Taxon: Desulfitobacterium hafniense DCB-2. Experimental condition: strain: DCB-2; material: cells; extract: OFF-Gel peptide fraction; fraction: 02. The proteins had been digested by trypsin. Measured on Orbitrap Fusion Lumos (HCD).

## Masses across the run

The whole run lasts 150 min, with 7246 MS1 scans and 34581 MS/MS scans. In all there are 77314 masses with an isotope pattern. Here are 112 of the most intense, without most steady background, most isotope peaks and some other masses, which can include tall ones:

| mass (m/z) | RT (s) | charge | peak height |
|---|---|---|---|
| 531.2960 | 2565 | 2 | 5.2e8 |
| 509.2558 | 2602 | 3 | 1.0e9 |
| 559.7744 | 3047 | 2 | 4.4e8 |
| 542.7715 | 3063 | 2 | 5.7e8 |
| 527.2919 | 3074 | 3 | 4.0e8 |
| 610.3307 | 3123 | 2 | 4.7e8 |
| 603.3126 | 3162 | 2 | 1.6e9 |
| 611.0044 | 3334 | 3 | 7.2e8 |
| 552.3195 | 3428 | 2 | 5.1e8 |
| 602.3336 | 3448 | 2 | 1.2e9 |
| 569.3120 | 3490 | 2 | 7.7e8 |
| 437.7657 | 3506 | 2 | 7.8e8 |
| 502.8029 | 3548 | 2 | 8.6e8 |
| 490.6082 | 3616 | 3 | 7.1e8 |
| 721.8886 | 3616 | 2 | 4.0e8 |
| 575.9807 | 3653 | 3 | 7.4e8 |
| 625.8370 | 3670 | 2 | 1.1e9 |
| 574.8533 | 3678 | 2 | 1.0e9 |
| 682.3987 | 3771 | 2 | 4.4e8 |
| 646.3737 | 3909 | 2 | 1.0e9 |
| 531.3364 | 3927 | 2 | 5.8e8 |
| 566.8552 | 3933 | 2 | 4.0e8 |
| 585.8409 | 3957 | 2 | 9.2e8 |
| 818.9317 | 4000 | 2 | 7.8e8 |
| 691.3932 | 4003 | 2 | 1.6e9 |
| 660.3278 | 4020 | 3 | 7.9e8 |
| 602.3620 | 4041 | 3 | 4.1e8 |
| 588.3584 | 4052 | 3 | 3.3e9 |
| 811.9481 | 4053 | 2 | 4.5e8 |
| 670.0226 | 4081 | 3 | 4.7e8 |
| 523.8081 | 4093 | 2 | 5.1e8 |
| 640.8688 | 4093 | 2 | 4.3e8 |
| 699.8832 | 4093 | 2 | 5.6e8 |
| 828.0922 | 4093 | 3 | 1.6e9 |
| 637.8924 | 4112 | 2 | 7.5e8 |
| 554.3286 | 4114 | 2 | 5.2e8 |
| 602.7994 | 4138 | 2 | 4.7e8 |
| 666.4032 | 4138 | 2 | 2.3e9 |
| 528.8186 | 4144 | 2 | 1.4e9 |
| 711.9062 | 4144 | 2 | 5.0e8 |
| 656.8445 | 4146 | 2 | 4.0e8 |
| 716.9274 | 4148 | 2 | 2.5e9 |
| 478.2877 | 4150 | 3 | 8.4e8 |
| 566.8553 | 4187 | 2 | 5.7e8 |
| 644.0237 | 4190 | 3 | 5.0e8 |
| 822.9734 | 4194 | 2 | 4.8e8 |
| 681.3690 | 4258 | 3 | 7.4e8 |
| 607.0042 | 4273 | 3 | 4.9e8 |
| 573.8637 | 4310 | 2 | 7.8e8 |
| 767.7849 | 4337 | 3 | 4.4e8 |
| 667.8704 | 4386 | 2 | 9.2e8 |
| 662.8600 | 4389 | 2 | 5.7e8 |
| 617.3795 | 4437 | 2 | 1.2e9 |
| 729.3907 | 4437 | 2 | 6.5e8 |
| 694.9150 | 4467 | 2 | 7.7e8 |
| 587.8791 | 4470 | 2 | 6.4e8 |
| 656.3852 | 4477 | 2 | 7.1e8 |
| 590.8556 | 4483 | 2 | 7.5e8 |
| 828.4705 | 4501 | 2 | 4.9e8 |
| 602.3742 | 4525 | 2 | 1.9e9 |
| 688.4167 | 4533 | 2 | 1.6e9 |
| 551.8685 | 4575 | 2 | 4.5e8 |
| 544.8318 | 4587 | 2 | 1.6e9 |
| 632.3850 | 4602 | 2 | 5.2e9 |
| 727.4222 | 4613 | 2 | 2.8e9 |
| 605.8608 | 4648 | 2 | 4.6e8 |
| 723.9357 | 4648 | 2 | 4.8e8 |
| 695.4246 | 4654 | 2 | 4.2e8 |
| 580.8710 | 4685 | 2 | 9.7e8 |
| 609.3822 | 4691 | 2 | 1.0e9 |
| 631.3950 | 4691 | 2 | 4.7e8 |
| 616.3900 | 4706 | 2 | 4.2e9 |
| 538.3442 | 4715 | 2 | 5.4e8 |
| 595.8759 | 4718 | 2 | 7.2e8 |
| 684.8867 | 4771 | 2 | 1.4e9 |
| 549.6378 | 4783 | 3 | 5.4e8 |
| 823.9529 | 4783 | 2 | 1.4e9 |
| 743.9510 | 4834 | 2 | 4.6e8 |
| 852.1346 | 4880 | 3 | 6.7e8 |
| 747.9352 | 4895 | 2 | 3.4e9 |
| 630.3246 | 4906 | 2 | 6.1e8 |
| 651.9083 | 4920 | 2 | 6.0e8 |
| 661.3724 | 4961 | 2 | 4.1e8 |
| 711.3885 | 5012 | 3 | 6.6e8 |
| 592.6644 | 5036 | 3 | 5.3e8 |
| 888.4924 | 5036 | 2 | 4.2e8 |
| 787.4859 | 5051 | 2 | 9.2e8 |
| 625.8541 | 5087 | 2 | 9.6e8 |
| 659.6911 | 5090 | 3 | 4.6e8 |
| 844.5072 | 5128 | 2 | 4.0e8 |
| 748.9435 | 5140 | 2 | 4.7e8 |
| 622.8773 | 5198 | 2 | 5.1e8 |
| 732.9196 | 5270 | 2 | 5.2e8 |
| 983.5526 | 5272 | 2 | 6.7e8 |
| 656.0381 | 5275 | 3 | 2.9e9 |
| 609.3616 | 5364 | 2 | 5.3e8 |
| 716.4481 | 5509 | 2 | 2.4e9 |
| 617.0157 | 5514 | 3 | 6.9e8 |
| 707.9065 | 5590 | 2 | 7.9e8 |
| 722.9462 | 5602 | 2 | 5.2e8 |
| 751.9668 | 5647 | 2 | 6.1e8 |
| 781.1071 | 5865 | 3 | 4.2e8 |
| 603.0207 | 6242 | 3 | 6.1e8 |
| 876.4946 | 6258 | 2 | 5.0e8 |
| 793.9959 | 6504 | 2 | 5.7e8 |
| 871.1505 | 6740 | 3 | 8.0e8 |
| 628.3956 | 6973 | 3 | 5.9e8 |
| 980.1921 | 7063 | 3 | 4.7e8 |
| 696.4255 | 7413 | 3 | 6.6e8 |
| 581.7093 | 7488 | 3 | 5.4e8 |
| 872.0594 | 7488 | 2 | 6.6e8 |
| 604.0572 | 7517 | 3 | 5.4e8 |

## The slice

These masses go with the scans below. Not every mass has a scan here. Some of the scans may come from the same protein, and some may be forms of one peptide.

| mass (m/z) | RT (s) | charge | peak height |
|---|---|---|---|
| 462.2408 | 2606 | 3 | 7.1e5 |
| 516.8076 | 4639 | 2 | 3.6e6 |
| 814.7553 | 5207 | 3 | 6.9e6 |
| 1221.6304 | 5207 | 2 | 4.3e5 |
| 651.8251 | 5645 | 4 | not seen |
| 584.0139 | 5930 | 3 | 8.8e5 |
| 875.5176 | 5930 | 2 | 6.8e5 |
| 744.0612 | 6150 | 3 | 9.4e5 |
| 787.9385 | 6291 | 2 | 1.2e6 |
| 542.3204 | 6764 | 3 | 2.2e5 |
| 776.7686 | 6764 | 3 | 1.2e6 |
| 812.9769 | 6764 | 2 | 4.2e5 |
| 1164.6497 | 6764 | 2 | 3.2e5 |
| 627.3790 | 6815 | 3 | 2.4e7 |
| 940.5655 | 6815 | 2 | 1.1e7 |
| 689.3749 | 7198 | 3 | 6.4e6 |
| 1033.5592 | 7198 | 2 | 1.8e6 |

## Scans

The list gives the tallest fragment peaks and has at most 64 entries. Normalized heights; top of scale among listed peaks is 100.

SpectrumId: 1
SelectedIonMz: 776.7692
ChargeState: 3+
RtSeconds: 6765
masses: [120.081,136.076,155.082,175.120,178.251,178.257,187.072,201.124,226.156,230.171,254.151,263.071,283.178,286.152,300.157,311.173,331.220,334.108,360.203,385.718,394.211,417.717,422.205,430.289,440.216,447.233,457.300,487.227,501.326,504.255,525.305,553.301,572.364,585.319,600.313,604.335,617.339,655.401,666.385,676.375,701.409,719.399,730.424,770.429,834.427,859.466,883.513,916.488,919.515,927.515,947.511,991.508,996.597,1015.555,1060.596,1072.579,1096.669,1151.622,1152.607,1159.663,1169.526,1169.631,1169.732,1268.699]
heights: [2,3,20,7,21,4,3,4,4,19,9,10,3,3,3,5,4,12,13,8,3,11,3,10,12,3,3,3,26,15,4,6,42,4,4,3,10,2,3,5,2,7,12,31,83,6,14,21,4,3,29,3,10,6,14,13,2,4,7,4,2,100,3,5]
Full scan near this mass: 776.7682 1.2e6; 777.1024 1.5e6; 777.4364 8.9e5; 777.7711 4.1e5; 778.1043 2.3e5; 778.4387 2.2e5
Candidates, best first:
1. [+229.1629]-TVAAM[+15.9949]DLLVPGVGEIIGGSQR (confident)
Peak identities:
int(PG)	155.082
y1	175.120
int(GE)	187.072
whole tag	230.171
int(VPG)	254.151
int(M[+15.9949]D)	263.071
y2-NH3	286.152
int(GEI)	300.157
int(PGVG)	311.173
b1	331.220
int(AM[+15.9949]D)	334.108
b2	430.289
int(PGVGE)	440.216
y4	447.233
y5-NH3	487.227
b3	501.326
y5	504.255
int(PGVGEI)	553.301
b4	572.364
y12++	585.319
y6-NH3	600.313
y6	617.339
b5-CH4SO	655.401
b5	719.399
y7	730.424
b6-CH4SO	770.429
b6	834.427
y8	859.466
b7-CH4SO	883.513
y9	916.488
a7	919.515
b7	947.511
b8-CH4SO	996.597
y10	1015.555
b8	1060.596
y11	1072.579
y12-H2O	1151.622
y12-NH3	1152.607
b9	1159.663
y12	1169.631
y13	1268.699

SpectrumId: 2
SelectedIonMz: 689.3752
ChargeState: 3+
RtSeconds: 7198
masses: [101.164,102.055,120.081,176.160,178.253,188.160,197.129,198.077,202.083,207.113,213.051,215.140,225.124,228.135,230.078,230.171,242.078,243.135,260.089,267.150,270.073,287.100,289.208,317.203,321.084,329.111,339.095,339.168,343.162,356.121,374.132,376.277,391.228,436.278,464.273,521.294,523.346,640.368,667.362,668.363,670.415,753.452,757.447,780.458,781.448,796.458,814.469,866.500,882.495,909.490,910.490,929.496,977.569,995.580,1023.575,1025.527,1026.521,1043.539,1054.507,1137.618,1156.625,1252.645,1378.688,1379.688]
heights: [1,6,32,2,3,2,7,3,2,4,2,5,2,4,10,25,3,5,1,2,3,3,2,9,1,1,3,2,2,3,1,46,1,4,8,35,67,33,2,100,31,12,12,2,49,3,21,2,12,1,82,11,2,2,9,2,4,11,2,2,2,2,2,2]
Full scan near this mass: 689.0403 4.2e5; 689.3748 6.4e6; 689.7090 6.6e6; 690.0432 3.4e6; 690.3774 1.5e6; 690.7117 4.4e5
Candidates, best first:
1. [+229.1629]-SFGFIEINDGSFFK[+229.1629] (confident)
Peak identities:
immonium E	102.055
immonium F	120.081
int(ND-CO)	202.083
int(IE-CO)	215.140
int(IE-H2O)	225.124
int(IN)	228.135
int(ND)	230.078
whole tag	230.171
int(DGS-H2O)	242.078
int(IE)	243.135
int(DGS)	260.089
int(NDG)	287.100
a1	289.208
b1	317.203
int(IND)	343.162
int(NDGS)	374.132
y1	376.277
a2	436.278
b2	464.273
b3	521.294
y2	523.346
a4	640.368
b4	668.363
y3	670.415
a5	753.452
y4	757.447
b5	781.448
y5-H2O	796.458
y5	814.469
a6	882.495
b6	910.490
y6	929.496
a7	995.580
b7	1023.575
y7-H2O	1025.527
y7-NH3	1026.521
y7	1043.539
b8	1137.618
y8	1156.625
b9	1252.645
b11-H2O	1378.688
b11-H2O isotope	1379.688

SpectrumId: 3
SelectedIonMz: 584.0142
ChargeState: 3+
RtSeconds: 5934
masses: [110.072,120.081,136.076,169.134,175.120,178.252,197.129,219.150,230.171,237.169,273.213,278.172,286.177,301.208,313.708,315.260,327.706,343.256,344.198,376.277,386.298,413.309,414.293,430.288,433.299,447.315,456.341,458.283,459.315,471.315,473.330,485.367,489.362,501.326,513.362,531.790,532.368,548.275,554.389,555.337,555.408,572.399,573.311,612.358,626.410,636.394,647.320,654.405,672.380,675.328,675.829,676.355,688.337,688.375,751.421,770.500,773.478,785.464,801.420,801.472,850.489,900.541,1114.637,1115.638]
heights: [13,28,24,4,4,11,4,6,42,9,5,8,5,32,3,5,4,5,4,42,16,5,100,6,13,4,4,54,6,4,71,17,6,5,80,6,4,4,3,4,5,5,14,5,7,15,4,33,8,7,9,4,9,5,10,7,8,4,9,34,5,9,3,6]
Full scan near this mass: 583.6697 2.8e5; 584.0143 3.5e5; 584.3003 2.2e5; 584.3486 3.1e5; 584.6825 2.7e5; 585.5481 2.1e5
Candidates, best first:
1. [+229.1629]-K[+100.0160]PVFVVDYPK[+229.1629] (probable)
Peak identities:
immonium F	120.081
immonium Y	136.076
int(PV-CO)	169.134
int(PV)	197.129
whole tag	230.171
y2++	237.169
b2++	278.172
b3++	327.706
int(PVF)	344.198
y1	376.277
a1	430.288
b1	458.283
y2	473.330
b2	555.337
a3	626.410
y3	636.394
b3	654.405
y4	751.421
a4	773.478
b4	801.472
y5	850.489
b5	900.541
b7	1114.637

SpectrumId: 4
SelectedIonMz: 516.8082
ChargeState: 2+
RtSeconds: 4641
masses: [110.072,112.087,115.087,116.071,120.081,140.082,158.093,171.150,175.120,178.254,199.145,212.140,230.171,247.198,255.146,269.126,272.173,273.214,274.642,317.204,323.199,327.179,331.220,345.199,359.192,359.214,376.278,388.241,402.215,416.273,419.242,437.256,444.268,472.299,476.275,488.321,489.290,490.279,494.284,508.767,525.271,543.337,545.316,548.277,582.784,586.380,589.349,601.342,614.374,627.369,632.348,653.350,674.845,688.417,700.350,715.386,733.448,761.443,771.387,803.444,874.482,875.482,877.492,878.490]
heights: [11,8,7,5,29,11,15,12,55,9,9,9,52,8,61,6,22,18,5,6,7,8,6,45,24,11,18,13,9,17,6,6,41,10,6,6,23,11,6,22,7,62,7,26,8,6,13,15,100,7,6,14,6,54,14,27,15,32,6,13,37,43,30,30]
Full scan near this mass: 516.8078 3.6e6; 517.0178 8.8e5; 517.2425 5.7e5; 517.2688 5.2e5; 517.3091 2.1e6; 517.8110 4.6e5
Candidates, best first:
1. [+229.1629]-DVVAFPR (confident)
Peak identities:
immonium R-NH3	112.087
immonium F	120.081
y1-NH3	158.093
int(VV-CO)	171.150
y1	175.120
int(VV)	199.145
whole tag	230.171
y2-NH3	255.146
y2	272.173
a1	317.204
b1	345.199
y3-NH3	402.215
a2	416.273
y3	419.242
b2	444.268
y4	490.279
b3	543.337
a4	586.380
y5	589.349
b4	614.374
y6	688.417
a5	733.448
b5	761.443

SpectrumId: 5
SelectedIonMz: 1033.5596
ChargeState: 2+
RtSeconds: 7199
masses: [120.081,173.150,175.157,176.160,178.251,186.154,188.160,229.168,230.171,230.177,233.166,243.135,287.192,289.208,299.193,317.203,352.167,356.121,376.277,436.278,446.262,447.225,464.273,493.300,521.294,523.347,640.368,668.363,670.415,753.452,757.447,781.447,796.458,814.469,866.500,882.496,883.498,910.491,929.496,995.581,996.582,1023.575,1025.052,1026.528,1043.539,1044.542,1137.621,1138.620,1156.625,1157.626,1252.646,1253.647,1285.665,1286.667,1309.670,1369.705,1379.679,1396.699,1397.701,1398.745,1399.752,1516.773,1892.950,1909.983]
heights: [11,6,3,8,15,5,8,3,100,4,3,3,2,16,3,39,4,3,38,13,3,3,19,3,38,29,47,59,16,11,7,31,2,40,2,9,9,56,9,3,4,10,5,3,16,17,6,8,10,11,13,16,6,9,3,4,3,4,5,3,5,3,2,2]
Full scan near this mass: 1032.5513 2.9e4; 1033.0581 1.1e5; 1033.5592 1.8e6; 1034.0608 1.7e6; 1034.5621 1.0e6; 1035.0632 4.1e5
Same neutral mass as scan 2, in a different charge state and at about the same time. The peaks in common include scan 2's y1, y2, y3, y4, y5, y6, y7 and y8.
Candidates, best first:
1. [+229.1629]-SFGFIEINDGSFFK[+229.1629] (confident)
Peak identities:
immonium F	120.081
whole tag	230.171
int(IE)	243.135
a1	289.208
b1	317.203
int(FGF)	352.167
y1	376.277
a2	436.278
b2-H2O	446.262
int(GFIE)	447.225
b2	464.273
a3	493.300
b3	521.294
y2	523.347
a4	640.368
b4	668.363
y3	670.415
a5	753.452
y4	757.447
b5	781.447
y5-H2O	796.458
y5	814.469
a6	882.496
a6 isotope	883.498
b6	910.491
y6	929.496
a7	995.581
a7 isotope	996.582
b7	1023.575
precursor-NH3++	1025.052
y7	1043.539
y7 isotope	1044.542
b8	1137.621
y8-H2O	1138.620
y8	1156.625
y8 isotope	1157.626
b9	1252.646
b9 isotope	1253.647
y9	1285.665
b10	1309.670
b11-NH3	1379.679
b11	1396.699
b11 isotope	1397.701
y10	1398.745
y10 isotope	1399.752

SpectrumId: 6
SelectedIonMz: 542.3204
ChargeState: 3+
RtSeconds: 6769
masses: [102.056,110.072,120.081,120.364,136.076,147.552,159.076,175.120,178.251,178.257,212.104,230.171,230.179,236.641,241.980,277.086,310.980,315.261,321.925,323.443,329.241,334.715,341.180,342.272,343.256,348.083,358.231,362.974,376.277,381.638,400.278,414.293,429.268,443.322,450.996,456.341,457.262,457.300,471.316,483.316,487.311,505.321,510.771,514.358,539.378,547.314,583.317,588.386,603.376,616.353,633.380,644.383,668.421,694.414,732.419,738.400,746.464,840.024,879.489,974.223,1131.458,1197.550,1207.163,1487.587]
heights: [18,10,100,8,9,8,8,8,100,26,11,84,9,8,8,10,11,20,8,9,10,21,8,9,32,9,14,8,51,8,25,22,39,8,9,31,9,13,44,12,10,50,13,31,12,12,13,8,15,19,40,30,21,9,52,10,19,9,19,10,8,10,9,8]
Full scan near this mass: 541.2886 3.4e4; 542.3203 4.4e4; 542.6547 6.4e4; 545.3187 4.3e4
Candidates, best first:
1. [+229.1629]-LLM[+15.9949]EFLQEK[+229.1629] (confident)
Peak identities:
immonium E	102.056
immonium F	120.081
whole tag	230.171
a1	315.261
b1	343.256
y1	376.277
b2	456.341
y2-H2O	487.311
y2	505.321
b3-CH4SO	539.378
b3	603.376
y3-NH3	616.353
y3	633.380
b4-CH4SO	668.421
b4	732.419
y4	746.464
b5	879.489

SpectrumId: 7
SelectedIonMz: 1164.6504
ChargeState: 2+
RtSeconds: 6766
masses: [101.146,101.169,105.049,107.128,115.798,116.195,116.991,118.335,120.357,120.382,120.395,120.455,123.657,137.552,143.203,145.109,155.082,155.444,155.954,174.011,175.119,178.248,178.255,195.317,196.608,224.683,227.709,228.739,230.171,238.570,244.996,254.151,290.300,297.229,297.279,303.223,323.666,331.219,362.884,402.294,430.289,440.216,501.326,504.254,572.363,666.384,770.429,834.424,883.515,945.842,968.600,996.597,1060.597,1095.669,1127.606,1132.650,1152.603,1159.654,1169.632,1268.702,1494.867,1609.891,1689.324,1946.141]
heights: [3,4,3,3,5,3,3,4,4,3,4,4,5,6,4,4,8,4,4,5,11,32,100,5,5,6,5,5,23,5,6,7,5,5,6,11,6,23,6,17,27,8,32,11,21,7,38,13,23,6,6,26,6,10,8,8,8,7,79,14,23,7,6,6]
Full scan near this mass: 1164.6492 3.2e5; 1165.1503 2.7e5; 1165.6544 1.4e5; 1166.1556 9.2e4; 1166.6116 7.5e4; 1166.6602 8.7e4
Same neutral mass as scan 1, at another charge and at about the same time. Shared peaks include scan 1's b4, b6, b8, b9, y1, y5, y12 and y13.
Candidates, best first:
1. [+229.1629]-TVAAM[+15.9949]DLLVPGVGEIIGGSQR (confident)
Peak identities:
y1	175.119
whole tag	230.171
int(VPG)	254.151
a1	303.223
b1	331.219
a2	402.294
b2	430.289
int(PGVGE)	440.216
b3	501.326
y5	504.254
b4	572.363
b6-CH4SO	770.429
b6	834.424
b7-CH4SO	883.515
b8-CH4SO	996.597
b8	1060.597
b9-CH4SO	1095.669
precursor-CH4SO++	1132.650
y12-NH3	1152.603
b9	1159.654
y12	1169.632
y13	1268.702
y15	1494.867
y16	1609.891

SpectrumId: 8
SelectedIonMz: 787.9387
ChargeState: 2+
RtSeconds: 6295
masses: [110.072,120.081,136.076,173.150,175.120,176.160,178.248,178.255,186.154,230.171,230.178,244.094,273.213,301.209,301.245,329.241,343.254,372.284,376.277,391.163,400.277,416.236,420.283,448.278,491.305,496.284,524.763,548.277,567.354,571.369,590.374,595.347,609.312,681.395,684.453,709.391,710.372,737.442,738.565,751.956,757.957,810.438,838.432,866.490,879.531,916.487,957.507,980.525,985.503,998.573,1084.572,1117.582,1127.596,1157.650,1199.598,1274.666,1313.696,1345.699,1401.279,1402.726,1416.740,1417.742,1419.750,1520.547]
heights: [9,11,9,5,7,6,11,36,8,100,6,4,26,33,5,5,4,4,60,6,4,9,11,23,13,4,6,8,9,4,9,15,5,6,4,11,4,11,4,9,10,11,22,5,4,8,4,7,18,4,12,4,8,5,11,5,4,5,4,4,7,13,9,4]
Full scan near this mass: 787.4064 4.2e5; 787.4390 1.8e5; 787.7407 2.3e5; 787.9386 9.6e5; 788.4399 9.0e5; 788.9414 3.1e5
Candidates, best first:
1. [+229.1629]-AFFNEFVDK[+229.1629] (confident)
Peak identities:
immonium F	120.081
whole tag	230.171
int(NE)	244.094
a1	273.213
b1	301.209
y1	376.277
int(FNE)	391.163
a2	420.283
b2	448.278
y2	491.305
a3	567.354
y3	590.374
b3	595.347
a4	681.395
b4	709.391
y4	737.442
a5	810.438
b5	838.432
y5	866.490
a6	957.507
y6	980.525
b6	985.503
b7	1084.572
y7	1127.596
b8	1199.598
y8	1274.666

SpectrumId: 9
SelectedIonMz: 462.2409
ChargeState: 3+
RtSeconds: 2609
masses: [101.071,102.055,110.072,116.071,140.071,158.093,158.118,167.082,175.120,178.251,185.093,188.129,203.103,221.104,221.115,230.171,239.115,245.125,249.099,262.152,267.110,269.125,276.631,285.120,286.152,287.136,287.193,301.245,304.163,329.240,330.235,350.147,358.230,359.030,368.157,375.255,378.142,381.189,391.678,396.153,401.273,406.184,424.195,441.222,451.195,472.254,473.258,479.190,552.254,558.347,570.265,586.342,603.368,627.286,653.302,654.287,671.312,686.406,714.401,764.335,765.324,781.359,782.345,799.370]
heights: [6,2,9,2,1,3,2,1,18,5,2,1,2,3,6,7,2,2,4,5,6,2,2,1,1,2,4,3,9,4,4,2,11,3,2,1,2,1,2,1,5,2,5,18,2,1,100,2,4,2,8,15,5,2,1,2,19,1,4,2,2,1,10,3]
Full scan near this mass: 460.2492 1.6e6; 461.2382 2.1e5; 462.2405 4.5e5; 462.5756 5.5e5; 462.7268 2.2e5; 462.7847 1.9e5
Candidates, best first:
1. [+229.1629]-GADLQTEHER (confident)
Peak identities:
immonium Q	101.071
immonium E	102.055
immonium H	110.072
y1-NH3	158.093
y1	175.120
y3++	221.115
whole tag	230.171
int(EH-CO)	239.115
int(EH-H2O)	249.099
int(EH)	267.110
y4-H2O++	276.631
y2-H2O	286.152
y2-NH3	287.136
b1	287.193
y2	304.163
a2	330.235
int(TEH-H2O)	350.147
b2	358.230
int(TEH)	368.157
int(EHE-H2O)	378.142
y6-NH3++	391.678
int(EHE)	396.153
y3-NH3	424.195
y3	441.222
b3	473.258
y4-H2O	552.254
a4	558.347
y4	570.265
b4	586.342
y5-H2O	653.302
y5-NH3	654.287
y5	671.312
a5	686.406
b5	714.401
y6-H2O	781.359
y6-NH3	782.345
y6	799.370

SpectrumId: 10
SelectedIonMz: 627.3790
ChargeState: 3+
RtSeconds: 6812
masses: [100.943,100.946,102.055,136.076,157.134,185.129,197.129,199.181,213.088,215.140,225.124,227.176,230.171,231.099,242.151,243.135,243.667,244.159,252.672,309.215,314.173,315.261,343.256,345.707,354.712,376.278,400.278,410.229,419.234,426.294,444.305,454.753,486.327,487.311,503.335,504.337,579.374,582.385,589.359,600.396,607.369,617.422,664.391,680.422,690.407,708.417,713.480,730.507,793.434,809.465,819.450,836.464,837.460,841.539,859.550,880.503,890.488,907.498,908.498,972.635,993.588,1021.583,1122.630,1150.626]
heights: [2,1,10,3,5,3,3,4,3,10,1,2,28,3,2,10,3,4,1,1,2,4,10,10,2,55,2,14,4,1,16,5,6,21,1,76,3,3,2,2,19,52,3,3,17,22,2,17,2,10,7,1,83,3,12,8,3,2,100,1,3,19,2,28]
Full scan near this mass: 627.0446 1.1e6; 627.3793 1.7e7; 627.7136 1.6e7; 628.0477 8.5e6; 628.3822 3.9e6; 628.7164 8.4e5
Candidates, best first:
1. [+229.1629]-LTYTEAIEILQK[+229.1629] (confident)
Peak identities:
immonium E	102.055
immonium Y	136.076
int(AI-CO)	157.134
int(AI)	185.129
int(IL-CO)	199.181
int(TE-H2O)	213.088
int(IE-CO)	215.140
int(IE-H2O)	225.124
int(IL)	227.176
whole tag	230.171
int(TE)	231.099
int(LQ)	242.151
int(IE)	243.135
y2-NH3++	244.159
y2++	252.672
y3++	309.215
int(EAI)	314.173
a1	315.261
b1	343.256
y1	376.278
b2-H2O	426.294
b2	444.305
y2-H2O	486.327
y2-NH3	487.311
y2	504.337
a3	579.374
b3-H2O	589.359
y3-NH3	600.396
b3	607.369
y3	617.422
a4	680.422
b4-H2O	690.407
b4	708.417
y4-NH3	713.480
y4	730.507
a5	809.465
b5-H2O	819.450
b5	837.460
y5-H2O	841.539
y5	859.550
a6	880.503
b6-H2O	890.488
b6	908.498
y6	972.635
a7	993.588
b7	1021.583
a8	1122.630
b8	1150.626

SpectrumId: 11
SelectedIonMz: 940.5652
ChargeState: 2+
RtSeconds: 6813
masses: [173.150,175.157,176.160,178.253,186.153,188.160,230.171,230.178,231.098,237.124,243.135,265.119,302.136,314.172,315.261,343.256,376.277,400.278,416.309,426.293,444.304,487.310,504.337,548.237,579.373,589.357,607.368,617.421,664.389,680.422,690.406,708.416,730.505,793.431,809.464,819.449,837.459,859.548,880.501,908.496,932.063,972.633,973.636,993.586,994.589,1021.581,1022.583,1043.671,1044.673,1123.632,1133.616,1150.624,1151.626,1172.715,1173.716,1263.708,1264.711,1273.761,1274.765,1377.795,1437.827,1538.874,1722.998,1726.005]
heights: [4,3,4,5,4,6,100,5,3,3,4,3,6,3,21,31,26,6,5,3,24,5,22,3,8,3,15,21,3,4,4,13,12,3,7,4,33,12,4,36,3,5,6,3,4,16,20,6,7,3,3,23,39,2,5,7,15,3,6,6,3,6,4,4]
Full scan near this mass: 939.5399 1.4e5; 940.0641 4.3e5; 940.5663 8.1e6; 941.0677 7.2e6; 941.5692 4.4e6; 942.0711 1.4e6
The same neutral mass as scan 10, in a different charge state and at about the same time. Recurring here: scan 10's b7, b8, y1, y2, y3, y4, y5 and y6.
Candidates, best first:
1. [+229.1629]-LTYTEAIEILQK[+229.1629] (confident)
Peak identities:
whole tag	230.171
int(TE)	231.098
int(TY-CO)	237.124
int(IE)	243.135
int(TY)	265.119
int(TEA)	302.136
int(EAI)	314.172
a1	315.261
b1	343.256
y1	376.277
a2	416.309
b2-H2O	426.293
b2	444.304
y2-NH3	487.310
y2	504.337
a3	579.373
b3-H2O	589.357
b3	607.368
y3	617.421
a4	680.422
b4-H2O	690.406
b4	708.416
y4	730.505
a5	809.464
b5-H2O	819.449
b5	837.459
y5	859.548
a6	880.501
b6	908.496
y6	972.633
y6 isotope	973.636
a7	993.586
a7 isotope	994.589
b7	1021.581
b7 isotope	1022.583
y7	1043.671
y7 isotope	1044.673
b8	1150.624
y8	1172.715
b9	1263.708
y9	1273.761

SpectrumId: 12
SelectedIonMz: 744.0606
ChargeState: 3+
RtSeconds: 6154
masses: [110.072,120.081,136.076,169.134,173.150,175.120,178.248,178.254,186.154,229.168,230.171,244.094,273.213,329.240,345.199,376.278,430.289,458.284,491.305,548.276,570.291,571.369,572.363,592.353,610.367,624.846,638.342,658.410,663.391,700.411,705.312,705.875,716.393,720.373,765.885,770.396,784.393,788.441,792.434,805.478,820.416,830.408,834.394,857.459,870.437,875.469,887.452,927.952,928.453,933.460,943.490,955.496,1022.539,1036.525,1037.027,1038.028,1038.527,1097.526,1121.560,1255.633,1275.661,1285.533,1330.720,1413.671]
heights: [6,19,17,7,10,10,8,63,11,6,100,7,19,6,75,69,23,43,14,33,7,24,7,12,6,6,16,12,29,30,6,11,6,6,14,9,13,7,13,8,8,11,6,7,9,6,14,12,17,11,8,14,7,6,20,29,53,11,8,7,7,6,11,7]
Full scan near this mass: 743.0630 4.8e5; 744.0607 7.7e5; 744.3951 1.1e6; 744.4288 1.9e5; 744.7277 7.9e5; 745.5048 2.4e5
Candidates, best first: unassigned
Part of the spectrum fits: [+229.1629]-ASLATDSFLSAASFQETTR [z=3] - y1 175.120, b4 572.363, b6 788.441, b7 875.469, b8 1022.539, y10 1097.526

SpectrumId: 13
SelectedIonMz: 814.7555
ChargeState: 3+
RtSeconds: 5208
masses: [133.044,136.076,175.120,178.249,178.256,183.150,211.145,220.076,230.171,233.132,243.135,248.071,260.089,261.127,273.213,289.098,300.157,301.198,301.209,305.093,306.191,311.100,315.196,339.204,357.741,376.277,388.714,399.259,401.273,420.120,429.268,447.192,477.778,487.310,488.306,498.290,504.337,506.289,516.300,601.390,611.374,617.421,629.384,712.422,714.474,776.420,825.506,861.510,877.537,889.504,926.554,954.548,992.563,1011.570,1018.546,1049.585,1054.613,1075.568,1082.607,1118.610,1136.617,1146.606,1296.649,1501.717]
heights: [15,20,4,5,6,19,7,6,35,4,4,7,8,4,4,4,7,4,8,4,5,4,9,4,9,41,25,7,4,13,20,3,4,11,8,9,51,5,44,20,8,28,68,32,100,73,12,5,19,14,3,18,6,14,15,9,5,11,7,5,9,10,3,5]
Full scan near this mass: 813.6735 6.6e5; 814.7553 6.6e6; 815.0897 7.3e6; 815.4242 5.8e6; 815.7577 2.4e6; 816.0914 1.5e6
Candidates, best first:
1. [+229.1629]-AQSIM[+15.9949]IEGAC[+57.0215]SGDYPLQK[+229.1629] (confident)
Peak identities:
immonium C(cam)	133.044
immonium Y	136.076
int(PL-CO)	183.150
int(PL)	211.145
int(C[+57.0215]S-CO)	220.076
whole tag	230.171
int(IM[+15.9949]-CO)	233.132
int(IE)	243.135
int(C[+57.0215]S)	248.071
int(SGD)	260.089
int(IM[+15.9949])	261.127
a1	273.213
int(GAC[+57.0215])	289.098
int(IEG)	300.157
b1	301.209
int(C[+57.0215]SG)	305.093
int(PLQ)	339.204
y4++	357.741
y1	376.277
a2	401.273
int(C[+57.0215]SGD)	420.120
b2	429.268
int(M[+15.9949]IEG)	447.192
y2-NH3	487.310
a3	488.306
b3-H2O	498.290
y2	504.337
b3	516.300
a4	601.390
b4-H2O	611.374
y3	617.421
b4	629.384
b5-CH4SO	712.422
y4	714.474
b5	776.420
b6-CH4SO	825.506
a6	861.510
y5	877.537
b6	889.504
b7-CH4SO	954.548
y6	992.563
b8-CH4SO	1011.570
b7	1018.546
y7	1049.585
b8	1075.568
b9-CH4SO	1082.607
y8-H2O	1118.610
y8	1136.617
b9	1146.606
y9	1296.649
b13-CH4SO	1501.717

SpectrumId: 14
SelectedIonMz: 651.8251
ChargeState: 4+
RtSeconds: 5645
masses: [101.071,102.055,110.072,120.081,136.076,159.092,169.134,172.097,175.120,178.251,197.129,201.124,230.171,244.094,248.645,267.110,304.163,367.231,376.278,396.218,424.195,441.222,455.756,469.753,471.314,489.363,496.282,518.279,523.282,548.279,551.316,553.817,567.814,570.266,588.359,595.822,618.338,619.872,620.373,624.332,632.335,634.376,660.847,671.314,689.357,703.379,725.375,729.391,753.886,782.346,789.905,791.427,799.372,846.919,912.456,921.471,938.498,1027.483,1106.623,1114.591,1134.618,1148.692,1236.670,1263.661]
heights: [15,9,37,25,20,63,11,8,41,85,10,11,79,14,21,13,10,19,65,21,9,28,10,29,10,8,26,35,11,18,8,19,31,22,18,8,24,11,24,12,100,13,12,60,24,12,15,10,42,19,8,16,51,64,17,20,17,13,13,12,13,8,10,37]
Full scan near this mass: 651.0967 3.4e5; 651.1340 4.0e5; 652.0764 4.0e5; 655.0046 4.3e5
Against scan 9, this peptide measures about 1219.57 Da heavier. Recurring here: that scan's y1, y2, y3, y4, y5 and y6.
Candidates, best first:
1. [+229.1629]-ERFEFPVEWGADLQTEHER (confident)
Peak identities:
immonium Q	101.071
immonium E	102.055
immonium H	110.072
immonium F	120.081
immonium W	159.092
int(PV-CO)	169.134
y1	175.120
int(PV)	197.129
whole tag	230.171
int(GAD)	244.094
int(EH)	267.110
y2	304.163
b4++	396.218
y3-NH3	424.195
y3	441.222
b5++	469.753
b6++	518.279
b7++	567.814
y4	570.266
b8++	632.335
y5	671.314
b9++	725.375
b10++	753.886
y6-NH3	782.346
b4	791.427
y6	799.372
b12++	846.919
y7	912.456
b5-NH3	921.471
b5	938.498
y8	1027.483
a7	1106.623
b7	1134.618
b8	1263.661

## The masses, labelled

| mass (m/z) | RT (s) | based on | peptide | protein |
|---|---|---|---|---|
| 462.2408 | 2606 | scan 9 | [+229.1629]-GADLQTEHER | asnS |
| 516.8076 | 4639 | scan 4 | [+229.1629]-DVVAFPR | asnS |
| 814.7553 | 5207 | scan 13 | [+229.1629]-AQSIM[+15.9949]IEGAC[+57.0215]SGDYPLQK[+229.1629] | asnS |
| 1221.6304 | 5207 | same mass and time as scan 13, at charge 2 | [+229.1629]-AQSIM[+15.9949]IEGAC[+57.0215]SGDYPLQK[+229.1629] | asnS |
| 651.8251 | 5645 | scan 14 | [+229.1629]-ERFEFPVEWGADLQTEHER | asnS |
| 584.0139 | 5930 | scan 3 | [+229.1629]-K[+100.0160]PVFVVDYPK[+229.1629] | asnS |
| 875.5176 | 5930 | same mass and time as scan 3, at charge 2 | [+229.1629]-K[+100.0160]PVFVVDYPK[+229.1629] | asnS |
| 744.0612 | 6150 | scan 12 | unlabelled | - |
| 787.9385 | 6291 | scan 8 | [+229.1629]-AFFNEFVDK[+229.1629] | asnS |
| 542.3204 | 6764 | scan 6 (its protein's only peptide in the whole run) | [+229.1629]-LLM[+15.9949]EFLQEK[+229.1629] | C_GCAxxG_C_C family protein (B8FRN7) (rests on one peptide) |
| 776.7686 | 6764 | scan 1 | [+229.1629]-TVAAM[+15.9949]DLLVPGVGEIIGGSQR | asnS |
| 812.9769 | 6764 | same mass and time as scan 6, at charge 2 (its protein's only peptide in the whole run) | [+229.1629]-LLM[+15.9949]EFLQEK[+229.1629] | C_GCAxxG_C_C family protein (B8FRN7) (rests on one peptide) |
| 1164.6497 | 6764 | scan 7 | [+229.1629]-TVAAM[+15.9949]DLLVPGVGEIIGGSQR | asnS |
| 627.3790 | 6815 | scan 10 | [+229.1629]-LTYTEAIEILQK[+229.1629] | asnS |
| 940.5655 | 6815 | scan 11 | [+229.1629]-LTYTEAIEILQK[+229.1629] | asnS |
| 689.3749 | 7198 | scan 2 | [+229.1629]-SFGFIEINDGSFFK[+229.1629] | asnS |
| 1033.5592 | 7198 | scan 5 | [+229.1629]-SFGFIEINDGSFFK[+229.1629] | asnS |

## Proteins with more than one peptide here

- Scans 1, 2, 3, 4, 5, 7, 8, 9, 10, 11, 13 and 14: 9 peptides of Asparagine--tRNA ligase (asnS, Q24MK1). These scans cover residues 35-48, 93-110, 283-291, 308-319, 322-340, 349-358, 373-393 and 450-456 of its 463 residues.